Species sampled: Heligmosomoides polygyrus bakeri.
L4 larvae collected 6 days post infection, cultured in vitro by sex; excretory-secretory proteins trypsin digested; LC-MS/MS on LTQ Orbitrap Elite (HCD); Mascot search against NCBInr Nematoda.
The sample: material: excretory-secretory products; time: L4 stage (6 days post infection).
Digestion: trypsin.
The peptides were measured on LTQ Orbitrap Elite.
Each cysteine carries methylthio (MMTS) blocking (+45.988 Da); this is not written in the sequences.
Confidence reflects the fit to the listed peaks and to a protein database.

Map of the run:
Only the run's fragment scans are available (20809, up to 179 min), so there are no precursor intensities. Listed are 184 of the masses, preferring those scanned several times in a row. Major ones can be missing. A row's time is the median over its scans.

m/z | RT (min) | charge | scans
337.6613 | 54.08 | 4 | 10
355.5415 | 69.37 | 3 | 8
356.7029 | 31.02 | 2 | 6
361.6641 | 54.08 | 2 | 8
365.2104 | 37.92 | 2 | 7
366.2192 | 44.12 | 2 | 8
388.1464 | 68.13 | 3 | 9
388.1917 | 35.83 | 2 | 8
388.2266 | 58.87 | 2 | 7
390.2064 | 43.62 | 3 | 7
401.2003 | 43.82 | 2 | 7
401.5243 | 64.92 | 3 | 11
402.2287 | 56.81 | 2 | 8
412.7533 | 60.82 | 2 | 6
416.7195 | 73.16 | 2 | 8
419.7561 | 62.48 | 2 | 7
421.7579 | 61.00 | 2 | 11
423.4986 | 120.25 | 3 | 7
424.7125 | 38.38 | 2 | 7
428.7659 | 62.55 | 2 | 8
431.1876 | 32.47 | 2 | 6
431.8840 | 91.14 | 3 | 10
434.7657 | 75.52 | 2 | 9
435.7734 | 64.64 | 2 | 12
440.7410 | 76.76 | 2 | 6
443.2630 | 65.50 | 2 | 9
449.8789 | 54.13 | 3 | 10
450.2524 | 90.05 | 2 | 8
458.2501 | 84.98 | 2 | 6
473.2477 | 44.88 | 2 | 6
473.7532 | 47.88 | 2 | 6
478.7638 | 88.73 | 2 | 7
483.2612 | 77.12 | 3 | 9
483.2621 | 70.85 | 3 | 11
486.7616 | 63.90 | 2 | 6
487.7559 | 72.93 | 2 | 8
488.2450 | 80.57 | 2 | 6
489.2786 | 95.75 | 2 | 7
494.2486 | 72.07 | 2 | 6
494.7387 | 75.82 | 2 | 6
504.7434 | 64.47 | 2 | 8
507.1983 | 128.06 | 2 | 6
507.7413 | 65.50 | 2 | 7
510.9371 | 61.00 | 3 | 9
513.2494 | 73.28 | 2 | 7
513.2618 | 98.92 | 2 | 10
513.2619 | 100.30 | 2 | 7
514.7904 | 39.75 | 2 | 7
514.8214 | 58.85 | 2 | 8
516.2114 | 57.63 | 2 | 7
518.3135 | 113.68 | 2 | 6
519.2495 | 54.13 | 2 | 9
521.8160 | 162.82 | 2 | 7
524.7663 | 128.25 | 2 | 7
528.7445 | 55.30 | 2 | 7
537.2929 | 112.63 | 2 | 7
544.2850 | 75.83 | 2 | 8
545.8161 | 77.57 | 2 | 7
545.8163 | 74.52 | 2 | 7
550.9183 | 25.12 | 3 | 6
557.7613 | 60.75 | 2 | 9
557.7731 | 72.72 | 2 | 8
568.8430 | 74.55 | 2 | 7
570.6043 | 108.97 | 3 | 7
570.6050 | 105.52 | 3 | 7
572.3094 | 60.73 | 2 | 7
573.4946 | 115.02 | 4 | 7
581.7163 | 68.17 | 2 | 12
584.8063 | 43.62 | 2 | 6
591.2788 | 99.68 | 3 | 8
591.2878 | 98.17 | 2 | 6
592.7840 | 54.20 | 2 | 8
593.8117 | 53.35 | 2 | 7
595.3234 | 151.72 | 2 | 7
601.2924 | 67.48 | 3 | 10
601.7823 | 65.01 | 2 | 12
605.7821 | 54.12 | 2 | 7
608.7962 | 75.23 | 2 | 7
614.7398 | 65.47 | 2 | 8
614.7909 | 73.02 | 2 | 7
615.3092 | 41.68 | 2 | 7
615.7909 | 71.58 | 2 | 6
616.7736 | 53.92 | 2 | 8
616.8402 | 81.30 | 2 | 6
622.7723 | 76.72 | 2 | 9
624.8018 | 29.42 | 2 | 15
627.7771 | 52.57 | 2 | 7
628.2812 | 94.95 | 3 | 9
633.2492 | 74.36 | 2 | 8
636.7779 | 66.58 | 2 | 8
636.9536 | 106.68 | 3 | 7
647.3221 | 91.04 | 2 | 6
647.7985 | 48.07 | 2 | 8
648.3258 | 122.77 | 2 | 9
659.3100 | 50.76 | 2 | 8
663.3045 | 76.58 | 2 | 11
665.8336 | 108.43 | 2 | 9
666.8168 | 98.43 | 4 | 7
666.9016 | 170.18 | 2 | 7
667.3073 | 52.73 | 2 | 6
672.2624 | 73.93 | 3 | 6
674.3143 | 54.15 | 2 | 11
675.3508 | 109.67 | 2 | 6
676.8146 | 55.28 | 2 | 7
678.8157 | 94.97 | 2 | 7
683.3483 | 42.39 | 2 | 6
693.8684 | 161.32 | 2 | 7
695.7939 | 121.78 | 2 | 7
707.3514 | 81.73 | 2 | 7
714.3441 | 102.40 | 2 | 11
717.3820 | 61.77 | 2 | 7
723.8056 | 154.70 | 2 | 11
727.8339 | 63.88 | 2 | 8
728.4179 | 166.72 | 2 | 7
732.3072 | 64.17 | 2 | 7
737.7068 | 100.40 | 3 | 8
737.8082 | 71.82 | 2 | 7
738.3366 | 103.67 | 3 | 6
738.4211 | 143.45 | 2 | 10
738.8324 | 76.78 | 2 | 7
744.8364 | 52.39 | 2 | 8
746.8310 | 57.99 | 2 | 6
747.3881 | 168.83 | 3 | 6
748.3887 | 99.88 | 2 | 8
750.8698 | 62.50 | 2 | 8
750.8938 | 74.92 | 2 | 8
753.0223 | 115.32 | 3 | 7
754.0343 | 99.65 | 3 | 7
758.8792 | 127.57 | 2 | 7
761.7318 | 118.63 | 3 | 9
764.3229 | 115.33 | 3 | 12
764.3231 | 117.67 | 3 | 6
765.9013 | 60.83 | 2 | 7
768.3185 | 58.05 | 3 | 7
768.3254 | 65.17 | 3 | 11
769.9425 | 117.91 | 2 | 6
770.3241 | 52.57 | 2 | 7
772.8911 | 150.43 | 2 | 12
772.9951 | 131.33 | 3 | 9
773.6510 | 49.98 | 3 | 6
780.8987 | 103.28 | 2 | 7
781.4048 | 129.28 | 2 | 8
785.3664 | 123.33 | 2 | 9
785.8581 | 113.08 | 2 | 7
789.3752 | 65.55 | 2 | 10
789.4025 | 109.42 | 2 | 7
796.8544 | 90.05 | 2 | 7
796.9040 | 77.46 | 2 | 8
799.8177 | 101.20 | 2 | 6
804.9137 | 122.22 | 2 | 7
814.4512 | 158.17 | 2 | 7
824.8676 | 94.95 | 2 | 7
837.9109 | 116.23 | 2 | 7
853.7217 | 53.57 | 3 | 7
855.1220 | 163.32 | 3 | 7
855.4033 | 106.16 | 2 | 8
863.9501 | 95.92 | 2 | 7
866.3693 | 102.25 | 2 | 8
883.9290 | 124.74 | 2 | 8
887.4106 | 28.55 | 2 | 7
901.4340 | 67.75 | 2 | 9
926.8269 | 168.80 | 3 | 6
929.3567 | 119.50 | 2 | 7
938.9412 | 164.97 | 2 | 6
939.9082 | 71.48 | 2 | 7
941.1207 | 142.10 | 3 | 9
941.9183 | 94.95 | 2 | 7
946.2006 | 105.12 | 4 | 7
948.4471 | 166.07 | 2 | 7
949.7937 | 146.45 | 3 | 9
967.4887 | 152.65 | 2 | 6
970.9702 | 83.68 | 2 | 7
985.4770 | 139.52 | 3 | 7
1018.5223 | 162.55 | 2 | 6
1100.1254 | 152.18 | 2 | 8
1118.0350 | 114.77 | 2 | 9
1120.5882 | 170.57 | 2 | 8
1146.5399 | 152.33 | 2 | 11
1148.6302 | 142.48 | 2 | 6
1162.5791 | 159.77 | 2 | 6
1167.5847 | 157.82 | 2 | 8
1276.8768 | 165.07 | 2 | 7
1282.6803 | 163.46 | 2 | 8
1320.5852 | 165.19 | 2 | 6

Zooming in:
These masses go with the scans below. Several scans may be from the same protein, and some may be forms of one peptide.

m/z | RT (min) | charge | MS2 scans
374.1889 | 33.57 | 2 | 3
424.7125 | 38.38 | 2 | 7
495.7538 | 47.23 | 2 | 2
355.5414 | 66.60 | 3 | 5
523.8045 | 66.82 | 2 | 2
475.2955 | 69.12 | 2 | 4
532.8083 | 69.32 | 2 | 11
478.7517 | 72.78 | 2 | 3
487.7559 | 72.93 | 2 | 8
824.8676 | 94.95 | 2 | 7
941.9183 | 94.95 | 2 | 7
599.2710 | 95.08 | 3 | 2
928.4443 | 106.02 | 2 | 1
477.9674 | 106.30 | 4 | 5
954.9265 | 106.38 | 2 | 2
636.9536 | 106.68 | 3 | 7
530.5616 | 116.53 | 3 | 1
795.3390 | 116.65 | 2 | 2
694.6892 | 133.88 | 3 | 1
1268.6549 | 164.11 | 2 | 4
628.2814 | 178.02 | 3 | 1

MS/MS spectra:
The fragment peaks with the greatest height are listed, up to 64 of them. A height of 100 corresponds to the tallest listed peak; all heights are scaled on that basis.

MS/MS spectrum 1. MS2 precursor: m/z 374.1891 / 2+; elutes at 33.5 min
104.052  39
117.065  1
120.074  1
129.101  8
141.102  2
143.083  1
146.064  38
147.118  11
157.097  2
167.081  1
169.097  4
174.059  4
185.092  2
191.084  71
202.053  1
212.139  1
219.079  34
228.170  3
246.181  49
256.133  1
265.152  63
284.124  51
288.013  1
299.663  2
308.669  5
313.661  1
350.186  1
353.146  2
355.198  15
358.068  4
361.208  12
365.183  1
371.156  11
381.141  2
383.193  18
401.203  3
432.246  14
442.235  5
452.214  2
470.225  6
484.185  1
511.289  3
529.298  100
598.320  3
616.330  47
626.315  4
Fragment annotation: y5 529.298 | a2 191.084 | y5 2+ 265.152 | PAD internal 284.124 | y2 246.181 | y6 616.330 | immonium M 104.052 | b2 219.079 | PADV internal 383.193 | y4 432.246 | y3 361.208 | SPAD internal 371.156 | y1-H2O 129.101 | y6 2+ 308.669 | PA internal 169.097 | y6-H2O 598.320 | y2-H2O 228.170 | y5-H2O 511.289 | y6-H2O 2+ 299.663 | PA-CO internal 141.102 | SP internal 185.092 | SP-CO internal 157.097 | precursor-H2O 2+ 365.183 | b5-H2O 484.185 | SP-H2O internal 167.081
Hits:
1. MSPADVK [confident]
From: a variant or close relative of GLOBIN domain-containing protein (HPBE_LOCUS8958, A0A183FNA3)

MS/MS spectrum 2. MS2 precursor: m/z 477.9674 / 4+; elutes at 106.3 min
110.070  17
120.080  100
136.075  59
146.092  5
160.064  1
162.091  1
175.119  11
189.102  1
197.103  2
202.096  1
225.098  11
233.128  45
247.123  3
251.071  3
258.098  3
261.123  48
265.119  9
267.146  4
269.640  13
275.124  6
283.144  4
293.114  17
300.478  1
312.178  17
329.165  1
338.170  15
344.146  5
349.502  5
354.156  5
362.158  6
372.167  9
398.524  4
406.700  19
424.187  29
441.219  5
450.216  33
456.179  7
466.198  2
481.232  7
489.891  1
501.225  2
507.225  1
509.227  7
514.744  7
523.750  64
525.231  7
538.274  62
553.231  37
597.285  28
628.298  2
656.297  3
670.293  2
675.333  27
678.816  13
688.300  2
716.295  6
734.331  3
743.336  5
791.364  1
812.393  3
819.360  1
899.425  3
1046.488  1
Fragment annotation: immonium F 120.080 | y8 2+ 523.750 | y4 538.274 | immonium Y 136.075 | b2 261.123 | a2 233.128 | b4 553.231 | y7 2+ 450.216 | b3 424.187 | y9 2+ 597.285 | y5 675.333 | y6 2+ 406.700 | y2 312.178 | YE internal 293.114 | immonium H 110.070 | y5 2+ 338.170 | y10 2+ 678.816 | y4 2+ 269.640 | y1 175.119 | SH internal 225.098 | FSH internal 372.167 | YE-CO internal 265.119 | y8-H2O 2+ 514.744 | YEY internal 456.179 | FSHH internal 509.227 | a4 525.231 | b5 716.295 | SHH internal 362.158 | HH internal 275.124 | y3 441.219 | y8 3+ 349.502 | FSH-H2O internal 354.156 | SHH-H2O internal 344.146 | y11 2+ 743.336 | y9 3+ 398.524 | y7 899.425 | y11-H2O 2+ 734.331 | y6 812.393 | SH-CO internal 197.103 | HHPE internal 501.225 | a5 688.300 | y5-H2O 2+ 329.165 | y7 3+ 300.478 | y8 1046.488
Hits:
1. [Delta:H(2)C(2)]-SFYEYFFSHHPEHR [fairly confident]
From: GLOBIN domain-containing protein (HPBE_LOCUS8958, A0A183FNA3)

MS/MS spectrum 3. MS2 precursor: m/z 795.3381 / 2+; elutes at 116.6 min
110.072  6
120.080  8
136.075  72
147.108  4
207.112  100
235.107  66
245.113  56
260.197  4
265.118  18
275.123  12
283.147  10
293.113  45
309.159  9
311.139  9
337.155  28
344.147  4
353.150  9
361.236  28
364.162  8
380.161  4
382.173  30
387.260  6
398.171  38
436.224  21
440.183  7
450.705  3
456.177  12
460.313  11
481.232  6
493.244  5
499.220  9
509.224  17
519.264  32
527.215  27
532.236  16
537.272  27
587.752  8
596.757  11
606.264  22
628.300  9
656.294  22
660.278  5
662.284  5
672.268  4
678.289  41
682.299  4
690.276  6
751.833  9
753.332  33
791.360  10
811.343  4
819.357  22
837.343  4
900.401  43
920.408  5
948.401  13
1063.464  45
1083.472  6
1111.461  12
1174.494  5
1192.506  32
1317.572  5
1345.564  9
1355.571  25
Fragment annotation: a2 207.112 | immonium Y 136.075 | b2 235.107 | y2 245.113 | y8 1063.464 | YE internal 293.113 | y7 900.401 | y10 2+ 678.289 | b3 398.171 | y6 753.332 | y9 1192.506 | y3 382.173 | b4 527.215 | y10 1355.571 | y5 606.264 | YE-CO internal 265.118 | FSHH internal 509.224 | y8 2+ 532.236 | HH internal 275.123 | YEY internal 456.177 | y9 2+ 596.757 | a4 499.220 | b10 1345.564 | FY internal 311.139 | immonium F 120.080 | y9-H2O 2+ 587.752 | y3-H2O 364.162 | FYE internal 440.183 | immonium H 110.072 | b5 690.276 | y9-H2O 1174.494 | a5 662.284 | a10 1317.572 | b5-H2O 672.268 | b3-H2O 380.161 | b6 837.343 | y7 2+ 450.705
Hits:
1. SFYEYFFSHHPE [confident]
From: GLOBIN domain-containing protein (HPBE_LOCUS8958, A0A183FNA3)

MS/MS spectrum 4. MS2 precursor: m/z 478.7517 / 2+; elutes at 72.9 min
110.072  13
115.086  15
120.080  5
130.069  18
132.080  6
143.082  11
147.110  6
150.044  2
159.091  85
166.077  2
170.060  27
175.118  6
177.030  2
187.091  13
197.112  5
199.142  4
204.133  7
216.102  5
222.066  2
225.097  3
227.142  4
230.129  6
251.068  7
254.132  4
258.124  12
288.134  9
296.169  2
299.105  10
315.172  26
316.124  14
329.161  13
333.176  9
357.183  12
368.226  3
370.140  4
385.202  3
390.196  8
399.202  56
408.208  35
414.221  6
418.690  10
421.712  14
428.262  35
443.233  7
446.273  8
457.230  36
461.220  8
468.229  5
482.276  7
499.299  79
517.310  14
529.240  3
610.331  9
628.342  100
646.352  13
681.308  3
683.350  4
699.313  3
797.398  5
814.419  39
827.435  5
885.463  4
Fragment annotation: y6 628.342 | immonium W 159.091 | y5 499.299 | y7-NH3 2+ 399.202 | y7 814.419 | y4 428.262 | y3 315.172 | a2 115.086 | b3 329.161 | AW internal 258.124 | b2 143.082 | y6-H2O 610.331 | y5-NH3 482.276 | y8 2+ 443.233 | y1 175.118 | AW-CO internal 230.129 | y7-NH3 797.398 | y8 885.463 | b5 529.240
Hits:
1. AAWEALGT[Dehydrated]R [fairly confident]
From: a variant or close relative of GLOBIN domain-containing protein (HPBE_LOCUS8958, A0A183FNA3)

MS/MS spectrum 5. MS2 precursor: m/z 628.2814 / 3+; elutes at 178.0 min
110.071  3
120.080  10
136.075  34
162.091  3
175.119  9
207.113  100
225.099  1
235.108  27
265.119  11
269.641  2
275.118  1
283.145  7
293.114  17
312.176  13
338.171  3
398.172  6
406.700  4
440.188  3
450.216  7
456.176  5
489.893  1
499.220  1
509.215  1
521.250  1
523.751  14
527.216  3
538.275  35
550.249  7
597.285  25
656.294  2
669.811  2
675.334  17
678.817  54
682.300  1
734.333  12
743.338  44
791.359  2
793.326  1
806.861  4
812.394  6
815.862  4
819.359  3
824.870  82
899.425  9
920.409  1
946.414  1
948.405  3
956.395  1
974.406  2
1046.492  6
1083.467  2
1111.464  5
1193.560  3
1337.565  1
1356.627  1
Relative to scan 2, this peptide measures about 26.02 Da lighter. The peaks in common include that scan's y6 2+, y7, y7 2+, y8, y8 2+, y9 2+, y10 2+ and y11 2+. Moved by the same mass: scan 2's b2 to 235.108, b3 to 398.172, b4 to 527.216.
Fragment annotation: a2 207.113 | y12 2+ 824.870 | y10 2+ 678.817 | y11 2+ 743.338 | y4 538.275 | immonium Y 136.075 | b2 235.108 | y9 2+ 597.285 | YE internal 293.114 | y5 675.334 | y8 2+ 523.751 | y2 312.176 | y11-H2O 2+ 734.333 | YE-CO internal 265.119 | immonium F 120.080 | y7 899.425 | y1 175.119 | y7 2+ 450.216 | y12 3+ 550.249 | y8 1046.492 | b3 398.172 | y6 812.394 | YEY internal 456.176 | y12-H2O 2+ 815.862 | y6 2+ 406.700 | immonium H 110.071 | y5 2+ 338.171 | b4 527.216 | y9 1193.560 | y10-H2O 2+ 669.811 | y4 2+ 269.641 | y10 1356.627 | a4 499.220 | SH internal 225.099 | y4-NH3 521.250
Hits:
1. SFYEYFFSHHPEHR [confident]
From: GLOBIN domain-containing protein (HPBE_LOCUS8958, A0A183FNA3)

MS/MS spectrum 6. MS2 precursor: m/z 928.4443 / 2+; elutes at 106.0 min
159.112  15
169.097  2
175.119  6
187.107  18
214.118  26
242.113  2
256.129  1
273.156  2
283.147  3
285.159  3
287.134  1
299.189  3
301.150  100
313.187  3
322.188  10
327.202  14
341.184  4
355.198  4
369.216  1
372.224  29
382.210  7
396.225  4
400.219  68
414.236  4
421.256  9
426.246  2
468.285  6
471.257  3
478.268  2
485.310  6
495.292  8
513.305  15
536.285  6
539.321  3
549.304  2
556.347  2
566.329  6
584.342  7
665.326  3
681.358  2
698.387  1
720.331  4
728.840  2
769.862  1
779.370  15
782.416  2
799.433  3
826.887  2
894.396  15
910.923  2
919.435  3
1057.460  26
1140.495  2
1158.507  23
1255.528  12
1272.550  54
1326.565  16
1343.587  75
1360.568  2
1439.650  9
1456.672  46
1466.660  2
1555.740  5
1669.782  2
Fragment annotation: b3 301.150 | y11 1343.587 | b4 400.219 | y10 1272.550 | y12 1456.672 | a4 372.224 | VN internal 214.118 | y8 1057.460 | y9 1158.507 | b2 187.107 | y11-NH3 1326.565 | y7 894.396 | b5 513.305 | a2 159.112 | y6 779.370 | NVL internal 327.202 | y10-NH3 1255.528 | y2 322.188 | y12-NH3 1439.650 | y3 421.256 | b5-H2O 495.292 | b6 584.342 | b4-H2O 382.210 | y4 536.285 | y1 175.119 | a5 485.310 | b6-H2O 566.329 | y13 1555.740 | y12-NH3 2+ 720.331 | VNV internal 313.187 | precursor-H2O 2+ 919.435 | b8 799.433 | y5 665.326 | y14 1669.782 | y9-H2O 1140.495 | b7-NH3 681.358 | a6 556.347 | y12 2+ 728.840 | y14-NH3 2+ 826.887 | b2-H2O 169.097 | a3 273.156 | b7 698.387 | y13-NH3 2+ 769.862 | ANT internal 287.134
Hits:
1. SVNVLANTYDNEDVFR [confident]
From: a variant or close relative of GLOBIN domain-containing protein (HPBE_LOCUS8958, A0A183FNA3)

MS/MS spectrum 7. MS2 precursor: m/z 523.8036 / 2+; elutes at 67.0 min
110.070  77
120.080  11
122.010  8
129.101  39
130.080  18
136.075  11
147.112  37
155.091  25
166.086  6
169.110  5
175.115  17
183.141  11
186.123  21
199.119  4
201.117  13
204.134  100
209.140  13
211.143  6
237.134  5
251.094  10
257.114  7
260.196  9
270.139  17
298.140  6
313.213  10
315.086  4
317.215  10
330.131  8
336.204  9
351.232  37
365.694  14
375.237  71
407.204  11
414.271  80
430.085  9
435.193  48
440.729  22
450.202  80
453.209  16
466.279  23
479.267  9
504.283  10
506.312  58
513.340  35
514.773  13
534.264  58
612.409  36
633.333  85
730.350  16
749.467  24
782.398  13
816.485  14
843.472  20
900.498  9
Fragment annotation: y2 204.134 | b6 633.333 | y4 414.271 | immonium H 110.070 | y7 2+ 375.237 | b5 534.264 | b4 435.193 | y1-H2O 129.101 | y1 147.112 | y6 612.409 | y5 513.340 | y7 749.467 | y2-H2O 186.123 | b8 843.472 | b7 2+ 365.694 | HV-CO internal 209.140 | a4 407.204 | y3 317.215 | HVV internal 336.204 | b9 900.498 | PL internal 211.143 | b3 298.140 | HV internal 237.134
Hits:
1. D[Dehydrated]SLHVVPLGK [doubtful]
2. D[Dehydrated]SLHVVPIGK [doubtful]
3. DS[Dehydrated]LHVVPLGK [doubtful]
From: GLOBIN domain-containing protein (HPBE_LOCUS8958, A0A183FNA3)

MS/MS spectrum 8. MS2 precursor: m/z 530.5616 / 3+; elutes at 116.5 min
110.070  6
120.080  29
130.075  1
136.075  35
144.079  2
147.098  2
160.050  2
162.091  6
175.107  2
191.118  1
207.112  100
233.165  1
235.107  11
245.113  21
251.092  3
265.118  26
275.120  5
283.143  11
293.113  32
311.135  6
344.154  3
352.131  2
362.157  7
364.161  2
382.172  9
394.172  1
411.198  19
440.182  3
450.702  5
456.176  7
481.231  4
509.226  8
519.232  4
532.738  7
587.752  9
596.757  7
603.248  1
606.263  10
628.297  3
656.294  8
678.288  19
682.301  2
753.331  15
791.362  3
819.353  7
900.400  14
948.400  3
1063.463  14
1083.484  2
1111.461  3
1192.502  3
The same neutral mass as scan 3, in a different charge state and at about the same time. The peaks in common include scan 3's y5, y6, y7, y7 2+, y8, y9, y9 2+ and y10 2+.
Fragment annotation: a2 207.112 | immonium Y 136.075 | YE internal 293.113 | immonium F 120.080 | YE-CO internal 265.118 | y2 245.113 | y10 2+ 678.288 | y6 753.331 | y7 900.400 | y8 1063.463 | b2 235.107 | y5 606.263 | y9-H2O 2+ 587.752 | y3 382.172 | FSHH internal 509.226 | YEY internal 456.176 | y9 2+ 596.757 | SHH internal 362.157 | immonium H 110.070 | y7 2+ 450.702 | y4 519.232 | FYE internal 440.182 | y9 1192.502 | y3-H2O 364.161 | FYEY internal 603.248
Hits:
1. SFYEYFFSHHPE [confident]
From: GLOBIN domain-containing protein (HPBE_LOCUS8958, A0A183FNA3)

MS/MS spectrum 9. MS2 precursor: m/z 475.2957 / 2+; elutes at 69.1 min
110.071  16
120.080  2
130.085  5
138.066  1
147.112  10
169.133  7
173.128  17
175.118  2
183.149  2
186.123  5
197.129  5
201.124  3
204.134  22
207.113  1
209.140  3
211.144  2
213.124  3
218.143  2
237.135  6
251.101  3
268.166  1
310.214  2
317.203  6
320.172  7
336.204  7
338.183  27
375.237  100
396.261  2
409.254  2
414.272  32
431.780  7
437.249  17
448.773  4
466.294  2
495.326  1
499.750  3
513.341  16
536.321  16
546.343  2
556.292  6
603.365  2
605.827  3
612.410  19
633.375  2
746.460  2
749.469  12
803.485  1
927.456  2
Fragment annotation: y7 2+ 375.237 | y4 414.272 | b3 338.183 | y2 204.134 | y6 612.410 | b4 437.249 | a2 173.128 | y5 513.341 | b5 536.321 | immonium H 110.071 | y7 749.469 | y1 147.112 | HVV internal 336.204 | b3-H2O 320.172 | y8 2+ 431.780 | VP-CO internal 169.133 | HV internal 237.135 | y1-NH3 130.085 | VP internal 197.129 | y2-H2O 186.123 | b2 201.124 | HV-CO internal 209.140 | PL internal 211.144 | PL-CO internal 183.149 | b6 633.375 | b7 746.460 | a4 409.254 | y4-H2O 396.261 | precursor-H2O 2+ 466.294 | VPL internal 310.214 | b8 803.485 | PLG internal 268.166
Hits:
1. SLHVVPLGK [tentative]
2. SLHVVPIGK [tentative]
From: GLOBIN domain-containing protein (HPBE_LOCUS8958, A0A183FNA3)

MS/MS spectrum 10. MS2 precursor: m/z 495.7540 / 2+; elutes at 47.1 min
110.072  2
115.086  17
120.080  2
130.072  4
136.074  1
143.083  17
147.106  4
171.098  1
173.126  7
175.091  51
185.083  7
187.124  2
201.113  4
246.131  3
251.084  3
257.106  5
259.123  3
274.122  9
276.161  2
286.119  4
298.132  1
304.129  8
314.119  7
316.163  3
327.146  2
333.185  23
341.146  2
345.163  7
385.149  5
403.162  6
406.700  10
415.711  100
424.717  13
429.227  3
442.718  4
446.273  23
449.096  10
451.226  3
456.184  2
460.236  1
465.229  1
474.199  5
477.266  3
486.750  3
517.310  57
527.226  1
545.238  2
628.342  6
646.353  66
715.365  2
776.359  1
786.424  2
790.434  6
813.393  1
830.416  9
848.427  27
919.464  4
Relative to scan 4, the neutral mass is about 34.00 Da heavier. Recurring here: that scan's b2. Moved by the same mass, divided by the ion's charge: scan 4's y7 to 848.427, y8 to 919.464, y8 2+ to 460.236.
Fragment annotation: y7-H2O 2+ 415.711 | y6 646.353 | y5 517.310 | y7 848.427 | y4 446.273 | y3 333.185 | b2 143.083 | a2 115.086 | y7 2+ 424.717 | y7-H2O 830.416 | AW[Oxidation]E internal 403.162 | y6-H2O 628.342 | AW[Oxidation]E-H2O internal 385.149 | b4 474.199 | y8 919.464 | precursor-H2O 2+ 486.750 | y8-H2O 2+ 451.226 | y3-NH3 316.163 | b3-H2O 327.146 | b4-H2O 456.184 | b5 545.238 | y8 2+ 460.236 | b5-H2O 527.226
Hits:
1. AAW[Oxidation]EALGTR [fairly confident]
From: a variant or close relative of GLOBIN domain-containing protein (HPBE_LOCUS8958, A0A183FNA3)

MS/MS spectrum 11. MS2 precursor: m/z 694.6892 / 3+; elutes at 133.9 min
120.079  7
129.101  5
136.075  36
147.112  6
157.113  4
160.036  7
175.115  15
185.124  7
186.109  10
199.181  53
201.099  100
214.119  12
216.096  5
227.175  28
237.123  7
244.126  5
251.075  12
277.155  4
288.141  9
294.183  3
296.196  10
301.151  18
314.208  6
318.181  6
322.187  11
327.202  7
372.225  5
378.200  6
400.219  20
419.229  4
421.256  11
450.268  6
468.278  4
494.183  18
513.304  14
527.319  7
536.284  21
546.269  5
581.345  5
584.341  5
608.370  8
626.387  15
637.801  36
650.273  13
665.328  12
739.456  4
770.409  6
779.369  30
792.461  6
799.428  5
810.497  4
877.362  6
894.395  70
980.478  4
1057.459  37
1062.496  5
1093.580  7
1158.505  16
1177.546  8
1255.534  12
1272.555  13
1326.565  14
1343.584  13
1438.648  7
Against scan 6, the neutral mass is about 226.17 Da heavier. Recurring here: that scan's y4, y5, y6, y7, y8, y9, y10 and y11. Shifted by that mass: scan 6's b3 to 527.319 (b5 here), b4 to 626.387 (b6 here).
Fragment annotation: y7 894.395 | a2 199.181 | y8 1057.459 | immonium Y 136.075 | y6 779.369 | b2 227.175 | y4 536.284 | SVNV internal 400.219 | SVN internal 301.151 | y9 1158.505 | b6 626.387 | y11-NH3 1326.565 | y10 1272.555 | y11 1343.584 | y10-NH3 1255.534 | y5 665.328 | VN internal 214.119 | y3 421.256 | y2 322.187 | b3-H2O 296.196 | NVL internal 327.202 | immonium F 120.079 | b5 527.319 | y12-H2O 1438.648 | y7-NH3 877.362 | b3 314.208 | NT internal 216.096
Hits:
1. LLSVNVLANTYDNEDVFR [confident]
From: a variant or close relative of GLOBIN domain-containing protein (HPBE_LOCUS8958, A0A183FNA3)

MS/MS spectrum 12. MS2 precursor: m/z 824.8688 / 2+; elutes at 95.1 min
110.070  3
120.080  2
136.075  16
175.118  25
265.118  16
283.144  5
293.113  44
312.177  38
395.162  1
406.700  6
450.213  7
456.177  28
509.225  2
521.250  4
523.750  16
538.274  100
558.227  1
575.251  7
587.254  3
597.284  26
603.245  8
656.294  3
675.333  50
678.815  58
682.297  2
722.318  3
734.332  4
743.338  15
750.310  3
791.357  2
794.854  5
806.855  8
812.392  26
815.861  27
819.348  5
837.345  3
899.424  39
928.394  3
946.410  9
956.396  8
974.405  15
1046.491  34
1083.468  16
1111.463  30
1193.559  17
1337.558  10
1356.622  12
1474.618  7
Against scan 5, this peptide measures about 234.10 Da lighter. Recurring here: scan 5's y7 2+, y8, y8 2+, y9, y9 2+, y10, y10 2+ and y11 2+. Shifted by that mass: that scan's b4 to 293.113 (b2 here).
Fragment annotation: y4 538.274 | y10 2+ 678.815 | y5 675.333 | b2 293.113 | y7 899.424 | y2 312.177 | y8 1046.491 | b8 1111.463 | b3 456.177 | precursor-H2O 2+ 815.861 | y9 2+ 597.284 | y6 812.392 | y1 175.118 | y9 1193.559 | a8 1083.468 | immonium Y 136.075 | a2 265.118 | y8 2+ 523.750 | b7 974.405 | y11 2+ 743.338 | y10 1356.622 | b10 1337.558 | a7 946.410 | b7-H2O 956.396 | b4 603.245 | b11 1474.618 | y7 2+ 450.213 | a4 575.251 | y6 2+ 406.700 | y11-H2O 2+ 734.332 | y4-NH3 521.250 | b6 837.345 | immonium H 110.070 | a5 722.318 | EYFF internal 587.254 | b5 750.310 | immonium F 120.080 | FSHH internal 509.225
Hits:
1. YEYFFSHHPEHR [confident]
From: GLOBIN domain-containing protein (HPBE_LOCUS8958, A0A183FNA3)

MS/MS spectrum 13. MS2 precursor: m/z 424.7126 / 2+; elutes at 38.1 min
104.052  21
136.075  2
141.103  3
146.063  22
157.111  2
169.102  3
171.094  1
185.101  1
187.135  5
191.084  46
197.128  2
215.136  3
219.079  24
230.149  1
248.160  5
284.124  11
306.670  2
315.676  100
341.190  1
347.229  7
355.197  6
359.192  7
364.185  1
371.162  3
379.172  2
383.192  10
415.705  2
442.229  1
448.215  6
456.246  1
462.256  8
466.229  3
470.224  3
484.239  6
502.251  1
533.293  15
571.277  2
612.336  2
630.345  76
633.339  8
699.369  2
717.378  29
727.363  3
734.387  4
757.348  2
Fragment annotation: y6 2+ 315.676 | y6 630.345 | a2 191.084 | y7 717.378 | b2 219.079 | immonium M 104.052 | y5 533.293 | PAD internal 284.124 | PADV internal 383.192 | y4 462.256 | y7 2+ 359.192 | y3 347.229 | PADVT internal 484.239 | y2 248.160 | y6-H2O 612.336 | precursor-H2O 2+ 415.705 | y7-H2O 699.369 | y6-H2O 2+ 306.670 | y2-H2O 230.149
Hits:
1. MSPADVTK [confident]
From: GLOBIN domain-containing protein (HPBE_LOCUS8958, A0A183FNA3)

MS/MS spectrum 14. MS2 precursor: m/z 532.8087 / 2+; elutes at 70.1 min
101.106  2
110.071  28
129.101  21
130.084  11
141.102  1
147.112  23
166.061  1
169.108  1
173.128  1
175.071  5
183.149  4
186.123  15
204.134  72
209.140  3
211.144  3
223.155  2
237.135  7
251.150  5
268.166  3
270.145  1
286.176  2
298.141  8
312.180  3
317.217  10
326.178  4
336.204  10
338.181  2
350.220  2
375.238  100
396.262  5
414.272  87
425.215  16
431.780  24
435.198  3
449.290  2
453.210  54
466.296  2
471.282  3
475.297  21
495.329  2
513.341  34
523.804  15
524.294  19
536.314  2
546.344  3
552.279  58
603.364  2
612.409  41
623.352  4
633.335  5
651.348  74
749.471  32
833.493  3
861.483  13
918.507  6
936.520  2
Fragment annotation: y7 2+ 375.238 | y4 414.272 | b6 651.348 | y2 204.134 | b5 552.279 | b4 453.210 | y6 612.409 | y5 513.341 | y7 749.471 | immonium H 110.071 | y8 2+ 431.780 | y1 147.112 | y1-H2O 129.101 | y9 2+ 475.297 | precursor-NH3 2+ 524.294 | a4 425.215 | precursor-H2O 2+ 523.804 | y2-H2O 186.123 | b8 861.483 | HVV internal 336.204 | y3 317.217 | b3-H2O 298.141 | HV internal 237.135 | b9 918.507 | y4-H2O 396.262 | b6-H2O 633.335 | a2 175.071 | LH internal 251.150 | a6 623.352 | b6 2+ 326.178 | PL-CO internal 183.149 | PLG internal 268.166 | PL internal 211.144 | b4-H2O 435.198 | a8 833.493 | HV-CO internal 209.140 | LHV internal 350.220 | SLH internal 338.181 | y9-H2O 2+ 466.296 | LHVV internal 449.290 | LH-CO internal 223.155 | immonium K 101.106
Hits:
1. DSLHVVPLGK [tentative]
2. DSLHVVPIGK [tentative]
From: GLOBIN domain-containing protein (HPBE_LOCUS8958, A0A183FNA3)

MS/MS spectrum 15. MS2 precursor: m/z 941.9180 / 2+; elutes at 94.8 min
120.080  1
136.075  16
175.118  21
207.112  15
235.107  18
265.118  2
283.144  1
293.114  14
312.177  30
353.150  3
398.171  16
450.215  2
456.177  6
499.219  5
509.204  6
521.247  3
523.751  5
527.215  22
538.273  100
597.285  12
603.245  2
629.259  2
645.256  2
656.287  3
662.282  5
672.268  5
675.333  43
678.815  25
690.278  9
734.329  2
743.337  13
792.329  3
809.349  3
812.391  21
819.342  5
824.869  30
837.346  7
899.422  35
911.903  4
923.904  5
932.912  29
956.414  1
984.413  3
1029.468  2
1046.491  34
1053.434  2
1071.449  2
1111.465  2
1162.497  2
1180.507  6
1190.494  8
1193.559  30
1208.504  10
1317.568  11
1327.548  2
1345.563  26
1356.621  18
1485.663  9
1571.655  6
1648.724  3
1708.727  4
Same neutral mass as scan 5, at another charge, but 83 min earlier. Recurring here: scan 5's y8, y8 2+, y9, y9 2+, y10, y10 2+, y11 2+ and y12 2+.
Fragment annotation: y4 538.273 | y5 675.333 | y7 899.422 | y8 1046.491 | y2 312.177 | y12 2+ 824.869 | y9 1193.559 | precursor-H2O 2+ 932.912 | b10 1345.563 | y10 2+ 678.815 | b4 527.215 | y1 175.118 | y6 812.391 | b2 235.107 | y10 1356.621 | b3 398.171 | immonium Y 136.075 | a2 207.112 | YE internal 293.114 | y11 2+ 743.337 | y9 2+ 597.285 | a10 1317.568 | b9 1208.504 | y11 1485.663 | b5 690.278 | b9-H2O 1190.494 | b6 837.346 | b12 1571.655 | YEY internal 456.177 | a9 1180.507 | b4-H2O 509.204 | y8 2+ 523.751 | b5-H2O 672.268 | b6-H2O 819.342 | a5 662.282 | a4 499.219 | b13 1708.727 | y12 1648.724 | b7 984.413 | a6 809.349 | y4-NH3 521.247 | b8 1071.449 | y11-H2O 2+ 734.329 | YE-CO internal 265.118 | y7 2+ 450.215 | b8-H2O 1053.434 | b10-H2O 1327.548 | FYEY internal 603.245 | y8-NH3 1029.468 | immonium F 120.080 | a7 956.414
Hits:
1. SFYEYFFSHHPEHR [confident]
From: GLOBIN domain-containing protein (HPBE_LOCUS8958, A0A183FNA3)

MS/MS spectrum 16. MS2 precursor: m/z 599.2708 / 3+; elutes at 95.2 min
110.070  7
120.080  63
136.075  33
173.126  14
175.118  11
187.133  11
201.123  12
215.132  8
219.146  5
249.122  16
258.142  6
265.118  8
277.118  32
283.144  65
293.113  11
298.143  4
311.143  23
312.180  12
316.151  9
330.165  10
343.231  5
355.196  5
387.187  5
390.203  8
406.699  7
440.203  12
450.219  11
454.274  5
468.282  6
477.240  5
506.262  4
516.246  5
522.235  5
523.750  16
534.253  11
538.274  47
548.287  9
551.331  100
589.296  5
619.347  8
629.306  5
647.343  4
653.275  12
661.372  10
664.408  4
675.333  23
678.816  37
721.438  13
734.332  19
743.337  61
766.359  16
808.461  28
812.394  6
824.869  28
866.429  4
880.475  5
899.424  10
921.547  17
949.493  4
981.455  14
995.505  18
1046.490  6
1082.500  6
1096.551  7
Compared with scan 15, the neutral mass is about 87.03 Da lighter. Recurring here: scan 15's y6, y7, y7 2+, y8, y8 2+, y10 2+, y11 2+ and y12 2+. Shifted by that mass: that scan's b3 to 311.143 (b2 here).
Fragment annotation: a2 283.144 | immonium F 120.080 | y11 2+ 743.337 | y4 538.274 | y10 2+ 678.816 | immonium Y 136.075 | y12 2+ 824.869 | y5 675.333 | b2 311.143 | y11-H2O 2+ 734.332 | y8 2+ 523.750 | y2 312.180 | y1 175.118 | y7 2+ 450.219 | YE internal 293.113 | y7 899.424 | YE-CO internal 265.118 | y6 2+ 406.699 | immonium H 110.070 | y6 812.394 | y8 1046.490
Hits:
1. FYEYFFSHHPEHR [confident]
From: GLOBIN domain-containing protein (HPBE_LOCUS8958, A0A183FNA3)

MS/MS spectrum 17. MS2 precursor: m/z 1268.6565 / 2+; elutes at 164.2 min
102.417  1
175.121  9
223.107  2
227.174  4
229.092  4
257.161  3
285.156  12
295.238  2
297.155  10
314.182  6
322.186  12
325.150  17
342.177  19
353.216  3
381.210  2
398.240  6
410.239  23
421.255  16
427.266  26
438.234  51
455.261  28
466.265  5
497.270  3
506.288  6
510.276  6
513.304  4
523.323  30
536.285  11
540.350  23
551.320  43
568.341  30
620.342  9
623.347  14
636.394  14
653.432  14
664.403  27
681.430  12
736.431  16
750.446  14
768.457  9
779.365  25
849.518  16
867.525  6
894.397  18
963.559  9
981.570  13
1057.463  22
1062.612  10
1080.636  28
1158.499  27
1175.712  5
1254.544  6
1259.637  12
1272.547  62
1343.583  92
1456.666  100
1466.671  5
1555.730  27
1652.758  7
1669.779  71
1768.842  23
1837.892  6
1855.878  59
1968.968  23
Compared with scan 11, the neutral mass is about 454.25 Da heavier. Recurring here: that scan's y3, y4, y6, y7, y8, y9, y10 and y11. Moved by the same mass: that scan's b2 to 681.430 (b7 here), b3 to 768.457 (b8 here), b5 to 981.570 (b10 here), b6 to 1080.636 (b11 here).
Fragment annotation: y12 1456.666 | y11 1343.583 | y14 1669.779 | y10 1272.547 | y16 1855.878 | b5-NH3 438.234 | b6-NH3 551.320 | b6 568.341 | b5 455.261 | b11 1080.636 | b7-NH3 664.403 | y13 1555.730 | y9 1158.499 | a5 427.266 | y6 779.365 | a6 540.350 | y17 1968.968 | y15 1768.842 | y8 1057.463 | b4 342.177 | y7 894.397 | b4-NH3 325.150 | y3 421.255 | b9-H2O 849.518 | a7 653.432 | b8-H2O 750.446 | b10 981.570 | precursor-H2O 2+ 1259.637 | b3 285.156 | y2 322.186 | b7 681.430 | y4 536.285 | y1 175.121 | b8 768.457 | b10-H2O 963.559 | y14-NH3 1652.758 | NGLL internal 398.240 | b9 867.525 | a4 314.182 | y10-H2O 1254.544 | b12-H2O 1175.712 | GNG internal 229.092 | LL internal 227.174 | a3 257.161
Hits:
1. LGNGLLLSVNVLANTYDNEDVFR [confident]
From: a variant or close relative of GLOBIN domain-containing protein (HPBE_LOCUS8958, A0A183FNA3)

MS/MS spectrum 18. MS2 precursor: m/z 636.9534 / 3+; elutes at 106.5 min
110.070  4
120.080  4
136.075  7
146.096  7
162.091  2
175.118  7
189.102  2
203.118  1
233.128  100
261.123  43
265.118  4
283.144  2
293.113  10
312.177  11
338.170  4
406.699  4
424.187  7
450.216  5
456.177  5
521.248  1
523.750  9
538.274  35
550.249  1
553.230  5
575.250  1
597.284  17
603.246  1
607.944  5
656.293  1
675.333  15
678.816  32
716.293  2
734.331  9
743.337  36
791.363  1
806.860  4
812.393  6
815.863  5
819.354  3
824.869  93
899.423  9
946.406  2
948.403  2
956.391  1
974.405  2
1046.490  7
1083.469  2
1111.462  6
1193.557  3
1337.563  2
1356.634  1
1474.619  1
The same neutral mass as scan 2, at another charge and at about the same time. Shared peaks include scan 2's y6 2+, y7, y7 2+, y8, y8 2+, y9 2+, y10 2+ and y11 2+.
Fragment annotation: a2 233.128 | y12 2+ 824.869 | b2 261.123 | y11 2+ 743.337 | y4 538.274 | y10 2+ 678.816 | y9 2+ 597.284 | y5 675.333 | y2 312.177 | YE internal 293.113 | y8 2+ 523.750 | y11-H2O 2+ 734.331 | y7 899.423 | y1 175.118 | immonium Y 136.075 | b3 424.187 | y8 1046.490 | y6 812.393 | b4 553.230 | y12-H2O 2+ 815.863 | YEY internal 456.177 | y7 2+ 450.216 | YE-CO internal 265.118 | immonium H 110.070 | immonium F 120.080 | y5 2+ 338.170 | y6 2+ 406.699 | y9 1193.557 | b5 716.293 | y10 1356.634 | y12 3+ 550.249 | FYEY internal 603.246 | y4-NH3 521.248
Hits:
1. [Delta:H(2)C(2)]-SFYEYFFSHHPEHR [leaning]
From: GLOBIN domain-containing protein (HPBE_LOCUS8958, A0A183FNA3), if the peptide is right

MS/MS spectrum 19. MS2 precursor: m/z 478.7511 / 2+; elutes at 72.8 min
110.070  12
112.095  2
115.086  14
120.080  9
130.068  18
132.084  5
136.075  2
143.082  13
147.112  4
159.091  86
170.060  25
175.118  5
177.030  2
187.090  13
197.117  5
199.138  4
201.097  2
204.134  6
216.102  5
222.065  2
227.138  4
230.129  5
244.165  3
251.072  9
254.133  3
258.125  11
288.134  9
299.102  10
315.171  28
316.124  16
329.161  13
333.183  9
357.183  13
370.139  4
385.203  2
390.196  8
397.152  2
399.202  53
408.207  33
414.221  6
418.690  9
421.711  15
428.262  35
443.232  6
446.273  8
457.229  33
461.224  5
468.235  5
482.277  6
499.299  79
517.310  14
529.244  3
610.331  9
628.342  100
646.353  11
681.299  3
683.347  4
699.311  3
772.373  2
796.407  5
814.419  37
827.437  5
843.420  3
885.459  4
The same precursor as scan 4 and at about the same time. Shared peaks include that scan's b5, y1, y4, y5, y6, y7, y8 and y8 2+.
Fragment annotation: y6 628.342 | immonium W 159.091 | y5 499.299 | y7-NH3 2+ 399.202 | y7 814.419 | y4 428.262 | a2 115.086 | b2 143.082 | b3 329.161 | AW internal 258.125 | y6-H2O 610.331 | y8 2+ 443.232 | y5-NH3 482.277 | AW-CO internal 230.129 | y7-H2O 796.407 | y1 175.118 | y8 885.459 | b5 529.244
Hits:
1. AAWEALGT[Dehydrated]R [fairly confident]
From: a variant or close relative of GLOBIN domain-containing protein (HPBE_LOCUS8958, A0A183FNA3)

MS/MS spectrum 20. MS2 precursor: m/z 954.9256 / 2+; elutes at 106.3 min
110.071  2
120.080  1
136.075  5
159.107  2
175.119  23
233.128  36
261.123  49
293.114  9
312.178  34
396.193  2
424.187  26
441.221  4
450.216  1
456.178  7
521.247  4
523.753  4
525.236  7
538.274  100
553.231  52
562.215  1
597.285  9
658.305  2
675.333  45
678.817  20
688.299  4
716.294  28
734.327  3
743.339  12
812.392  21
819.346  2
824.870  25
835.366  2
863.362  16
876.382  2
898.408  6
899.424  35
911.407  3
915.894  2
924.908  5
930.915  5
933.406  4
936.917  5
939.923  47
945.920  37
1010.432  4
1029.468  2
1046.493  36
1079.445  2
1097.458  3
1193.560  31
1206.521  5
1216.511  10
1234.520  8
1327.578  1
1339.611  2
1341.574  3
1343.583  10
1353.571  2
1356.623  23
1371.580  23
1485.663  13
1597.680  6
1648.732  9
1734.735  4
Same neutral mass as scan 2, at another charge and at about the same time. Shared peaks include that scan's y6, y7, y7 2+, y8, y8 2+, y9 2+, y10 2+ and y11 2+.
Fragment annotation: y4 538.274 | b4 553.231 | b2 261.123 | y5 675.333 | precursor-H2O 2+ 945.920 | a2 233.128 | y8 1046.493 | y7 899.424 | y2 312.178 | y9 1193.560 | b5 716.294 | b3 424.187 | y12 2+ 824.870 | b10 1371.580 | y1 175.119 | y10 1356.623 | y6 812.392 | y10 2+ 678.817 | b6 863.362 | y11 1485.663 | y11 2+ 743.339 | a10 1343.583 | b9-H2O 1216.511 | y9 2+ 597.285 | YE internal 293.114 | y12 1648.732 | b9 1234.520 | YEY internal 456.178 | a4 525.236 | b12 1597.680 | y13 2+ 898.408 | a9 1206.521 | immonium Y 136.075 | y8 2+ 523.753 | b7 1010.432 | a5 688.299 | y3 441.221 | b13 1734.735 | y4-NH3 521.247 | b8 1097.458 | y11-H2O 2+ 734.327 | immonium H 110.071 | a6 835.366 | y8-NH3 1029.468 | y5-NH3 658.305 | a3 396.193 | b8-H2O 1079.445 | b10-H2O 1353.571 | y7 2+ 450.216 | immonium F 120.080
Hits:
1. [Delta:H(2)C(2)]-SFYEYFFSHHPEHR [fairly confident]
From: GLOBIN domain-containing protein (HPBE_LOCUS8958, A0A183FNA3)

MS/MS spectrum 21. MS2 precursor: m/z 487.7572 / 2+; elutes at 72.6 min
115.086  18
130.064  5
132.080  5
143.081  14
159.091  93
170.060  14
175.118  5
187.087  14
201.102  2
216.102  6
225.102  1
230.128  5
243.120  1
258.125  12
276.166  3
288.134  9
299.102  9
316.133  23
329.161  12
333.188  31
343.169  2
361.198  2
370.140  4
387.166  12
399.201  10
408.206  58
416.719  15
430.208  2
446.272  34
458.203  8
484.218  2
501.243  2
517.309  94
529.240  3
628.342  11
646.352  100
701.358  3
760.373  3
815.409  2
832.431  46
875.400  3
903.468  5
Compared with scan 10, this peptide measures about 15.99 Da lighter. Shared peaks include scan 10's b2, y3, y4, y5 and y6. Moved by the same mass, divided by the ion's charge: scan 10's b4 to 458.203, b5 to 529.240, y7 to 832.431, y7 2+ to 416.719, y8 to 903.468.
Fragment annotation: y6 646.352 | y5 517.309 | immonium W 159.091 | y7-NH3 2+ 408.206 | y7 832.431 | y4 446.272 | y3 333.188 | a2 115.086 | y7 2+ 416.719 | b2 143.081 | AW internal 258.125 | b3 329.161 | AWE internal 387.166 | y6-H2O 628.342 | b4 458.203 | y1 175.118 | y8 903.468 | AW-CO internal 230.128 | b5 529.240 | y2 276.166 | a4 430.208 | a5 501.243 | y7-NH3 815.409
Hits:
1. AAWEALGTR [confident]
From: a variant or close relative of GLOBIN domain-containing protein (HPBE_LOCUS8958, A0A183FNA3)

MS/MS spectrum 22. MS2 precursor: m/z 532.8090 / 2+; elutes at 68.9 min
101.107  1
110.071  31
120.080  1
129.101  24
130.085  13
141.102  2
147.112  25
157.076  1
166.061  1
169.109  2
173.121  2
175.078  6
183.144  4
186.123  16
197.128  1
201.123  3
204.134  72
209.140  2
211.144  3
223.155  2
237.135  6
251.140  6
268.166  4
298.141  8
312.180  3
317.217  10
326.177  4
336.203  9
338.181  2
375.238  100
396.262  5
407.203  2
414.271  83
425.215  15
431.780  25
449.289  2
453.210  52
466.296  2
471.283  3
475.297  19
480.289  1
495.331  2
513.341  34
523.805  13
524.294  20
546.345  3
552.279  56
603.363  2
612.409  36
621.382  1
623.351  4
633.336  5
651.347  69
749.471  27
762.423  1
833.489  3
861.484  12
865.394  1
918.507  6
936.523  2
Fragment annotation: y7 2+ 375.238 | y4 414.271 | y2 204.134 | b6 651.347 | b5 552.279 | b4 453.210 | y6 612.409 | y5 513.341 | immonium H 110.071 | y7 749.471 | y1 147.112 | y8 2+ 431.780 | y1-H2O 129.101 | precursor-NH3 2+ 524.294 | y9 2+ 475.297 | y2-H2O 186.123 | a4 425.215 | precursor-H2O 2+ 523.805 | y1-NH3 130.085 | b8 861.484 | y3 317.217 | HVV internal 336.203 | b3-H2O 298.141 | HV internal 237.135 | b9 918.507 | y4-H2O 396.262 | b6-H2O 633.336 | a6 623.351 | PLG internal 268.166 | b6 2+ 326.177 | SL internal 201.123 | PL internal 211.144 | a8 833.489 | HV-CO internal 209.140 | SLH internal 338.181 | y9-H2O 2+ 466.296 | LHVV internal 449.289 | immonium K 101.107 | VP internal 197.128
Hits:
1. DSLHVVPLGK [tentative]
2. DSLHVVPIGK [tentative]
From: GLOBIN domain-containing protein (HPBE_LOCUS8958, A0A183FNA3)

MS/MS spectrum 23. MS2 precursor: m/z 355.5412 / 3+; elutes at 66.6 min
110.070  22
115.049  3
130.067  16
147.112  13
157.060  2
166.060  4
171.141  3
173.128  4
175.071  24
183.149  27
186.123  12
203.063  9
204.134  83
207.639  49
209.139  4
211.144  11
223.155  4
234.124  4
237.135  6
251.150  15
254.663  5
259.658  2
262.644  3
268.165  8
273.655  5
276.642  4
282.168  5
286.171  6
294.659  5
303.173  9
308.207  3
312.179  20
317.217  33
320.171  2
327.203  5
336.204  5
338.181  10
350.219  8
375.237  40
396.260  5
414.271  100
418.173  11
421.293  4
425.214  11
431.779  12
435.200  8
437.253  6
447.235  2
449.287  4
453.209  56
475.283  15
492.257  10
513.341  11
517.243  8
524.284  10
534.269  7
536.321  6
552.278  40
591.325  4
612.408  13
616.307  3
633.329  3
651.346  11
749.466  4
Fragment annotation: y4 414.271 | y2 204.134 | b4 453.209 | y4 2+ 207.639 | b5 552.278 | y7 2+ 375.237 | y3 317.217 | PL-CO internal 183.149 | a2 175.071 | immonium H 110.070 | LH internal 251.150 | y6 612.408 | y1 147.112 | y8 2+ 431.779 | y2-H2O 186.123 | a4 425.214 | y5 513.341 | PL internal 211.144 | b6 651.346 | SLH internal 338.181 | a5 524.284 | b2 203.063 | LHV internal 350.219 | b4-H2O 435.200 | PLG internal 268.165 | b5-H2O 534.269 | HV internal 237.135 | SLHV internal 437.253 | HVV internal 336.204 | y4-H2O 396.260 | HV-CO internal 209.139 | LHVV internal 449.287 | y7 749.466 | b5 2+ 276.642 | LH-CO internal 223.155 | b6-H2O 633.329 | SLH-H2O internal 320.171
Hits:
1. DSLHVVPLGK [tentative]
2. DSLHVVPIGK [tentative]
From: GLOBIN domain-containing protein (HPBE_LOCUS8958, A0A183FNA3)

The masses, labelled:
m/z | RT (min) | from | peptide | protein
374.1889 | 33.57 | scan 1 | MSPADVK | a variant or close relative of GLOBIN domain-containing protein (A0A183FNA3)
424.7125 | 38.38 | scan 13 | MSPADVTK | GLOBIN domain-containing protein (A0A183FNA3)
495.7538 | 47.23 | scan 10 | AAW[Oxidation]EALGTR | a variant or close relative of GLOBIN domain-containing protein (A0A183FNA3)
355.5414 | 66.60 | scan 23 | DSLHVVPLGK (I or L uncertain) | GLOBIN domain-containing protein (A0A183FNA3)
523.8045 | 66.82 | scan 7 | D[Dehydrated]SLHVVPLGK (site uncertain) | GLOBIN domain-containing protein (A0A183FNA3)
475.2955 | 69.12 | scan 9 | SLHVVPLGK (I or L uncertain) | GLOBIN domain-containing protein (A0A183FNA3)
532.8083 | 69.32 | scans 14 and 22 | DSLHVVPLGK (I or L uncertain) | GLOBIN domain-containing protein (A0A183FNA3)
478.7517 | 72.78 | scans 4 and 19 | AAWEALGT[Dehydrated]R | a variant or close relative of GLOBIN domain-containing protein (A0A183FNA3)
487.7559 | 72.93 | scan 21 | AAWEALGTR | a variant or close relative of GLOBIN domain-containing protein (A0A183FNA3)
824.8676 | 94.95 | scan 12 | YEYFFSHHPEHR | GLOBIN domain-containing protein (A0A183FNA3)
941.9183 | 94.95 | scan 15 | SFYEYFFSHHPEHR | GLOBIN domain-containing protein (A0A183FNA3)
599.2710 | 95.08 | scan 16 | FYEYFFSHHPEHR | GLOBIN domain-containing protein (A0A183FNA3)
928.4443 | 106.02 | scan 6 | SVNVLANTYDNEDVFR | a variant or close relative of GLOBIN domain-containing protein (A0A183FNA3)
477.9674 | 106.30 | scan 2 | [Delta:H(2)C(2)]-SFYEYFFSHHPEHR | GLOBIN domain-containing protein (A0A183FNA3)
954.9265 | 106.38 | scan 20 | [Delta:H(2)C(2)]-SFYEYFFSHHPEHR | GLOBIN domain-containing protein (A0A183FNA3)
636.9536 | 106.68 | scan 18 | [Delta:H(2)C(2)]-SFYEYFFSHHPEHR (uncertain) | GLOBIN domain-containing protein (A0A183FNA3), if the peptide is right
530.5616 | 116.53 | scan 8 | SFYEYFFSHHPE | GLOBIN domain-containing protein (A0A183FNA3)
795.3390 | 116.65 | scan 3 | SFYEYFFSHHPE | GLOBIN domain-containing protein (A0A183FNA3)
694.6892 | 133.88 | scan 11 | LLSVNVLANTYDNEDVFR | a variant or close relative of GLOBIN domain-containing protein (A0A183FNA3)
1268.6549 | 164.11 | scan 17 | LGNGLLLSVNVLANTYDNEDVFR | a variant or close relative of GLOBIN domain-containing protein (A0A183FNA3)
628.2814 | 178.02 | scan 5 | SFYEYFFSHHPEHR | GLOBIN domain-containing protein (A0A183FNA3)

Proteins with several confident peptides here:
- Scans 1, 2, 3, 4, 5, 6, 7, 8, 9, 10, 11, 12, 13, 14, 15, 16, 17, 19, 20, 21, 22 and 23: 12 peptides of GLOBIN domain-containing protein (HPBE_LOCUS8958, A0A183FNA3) or of its close relatives. Scan 18 may belong here too.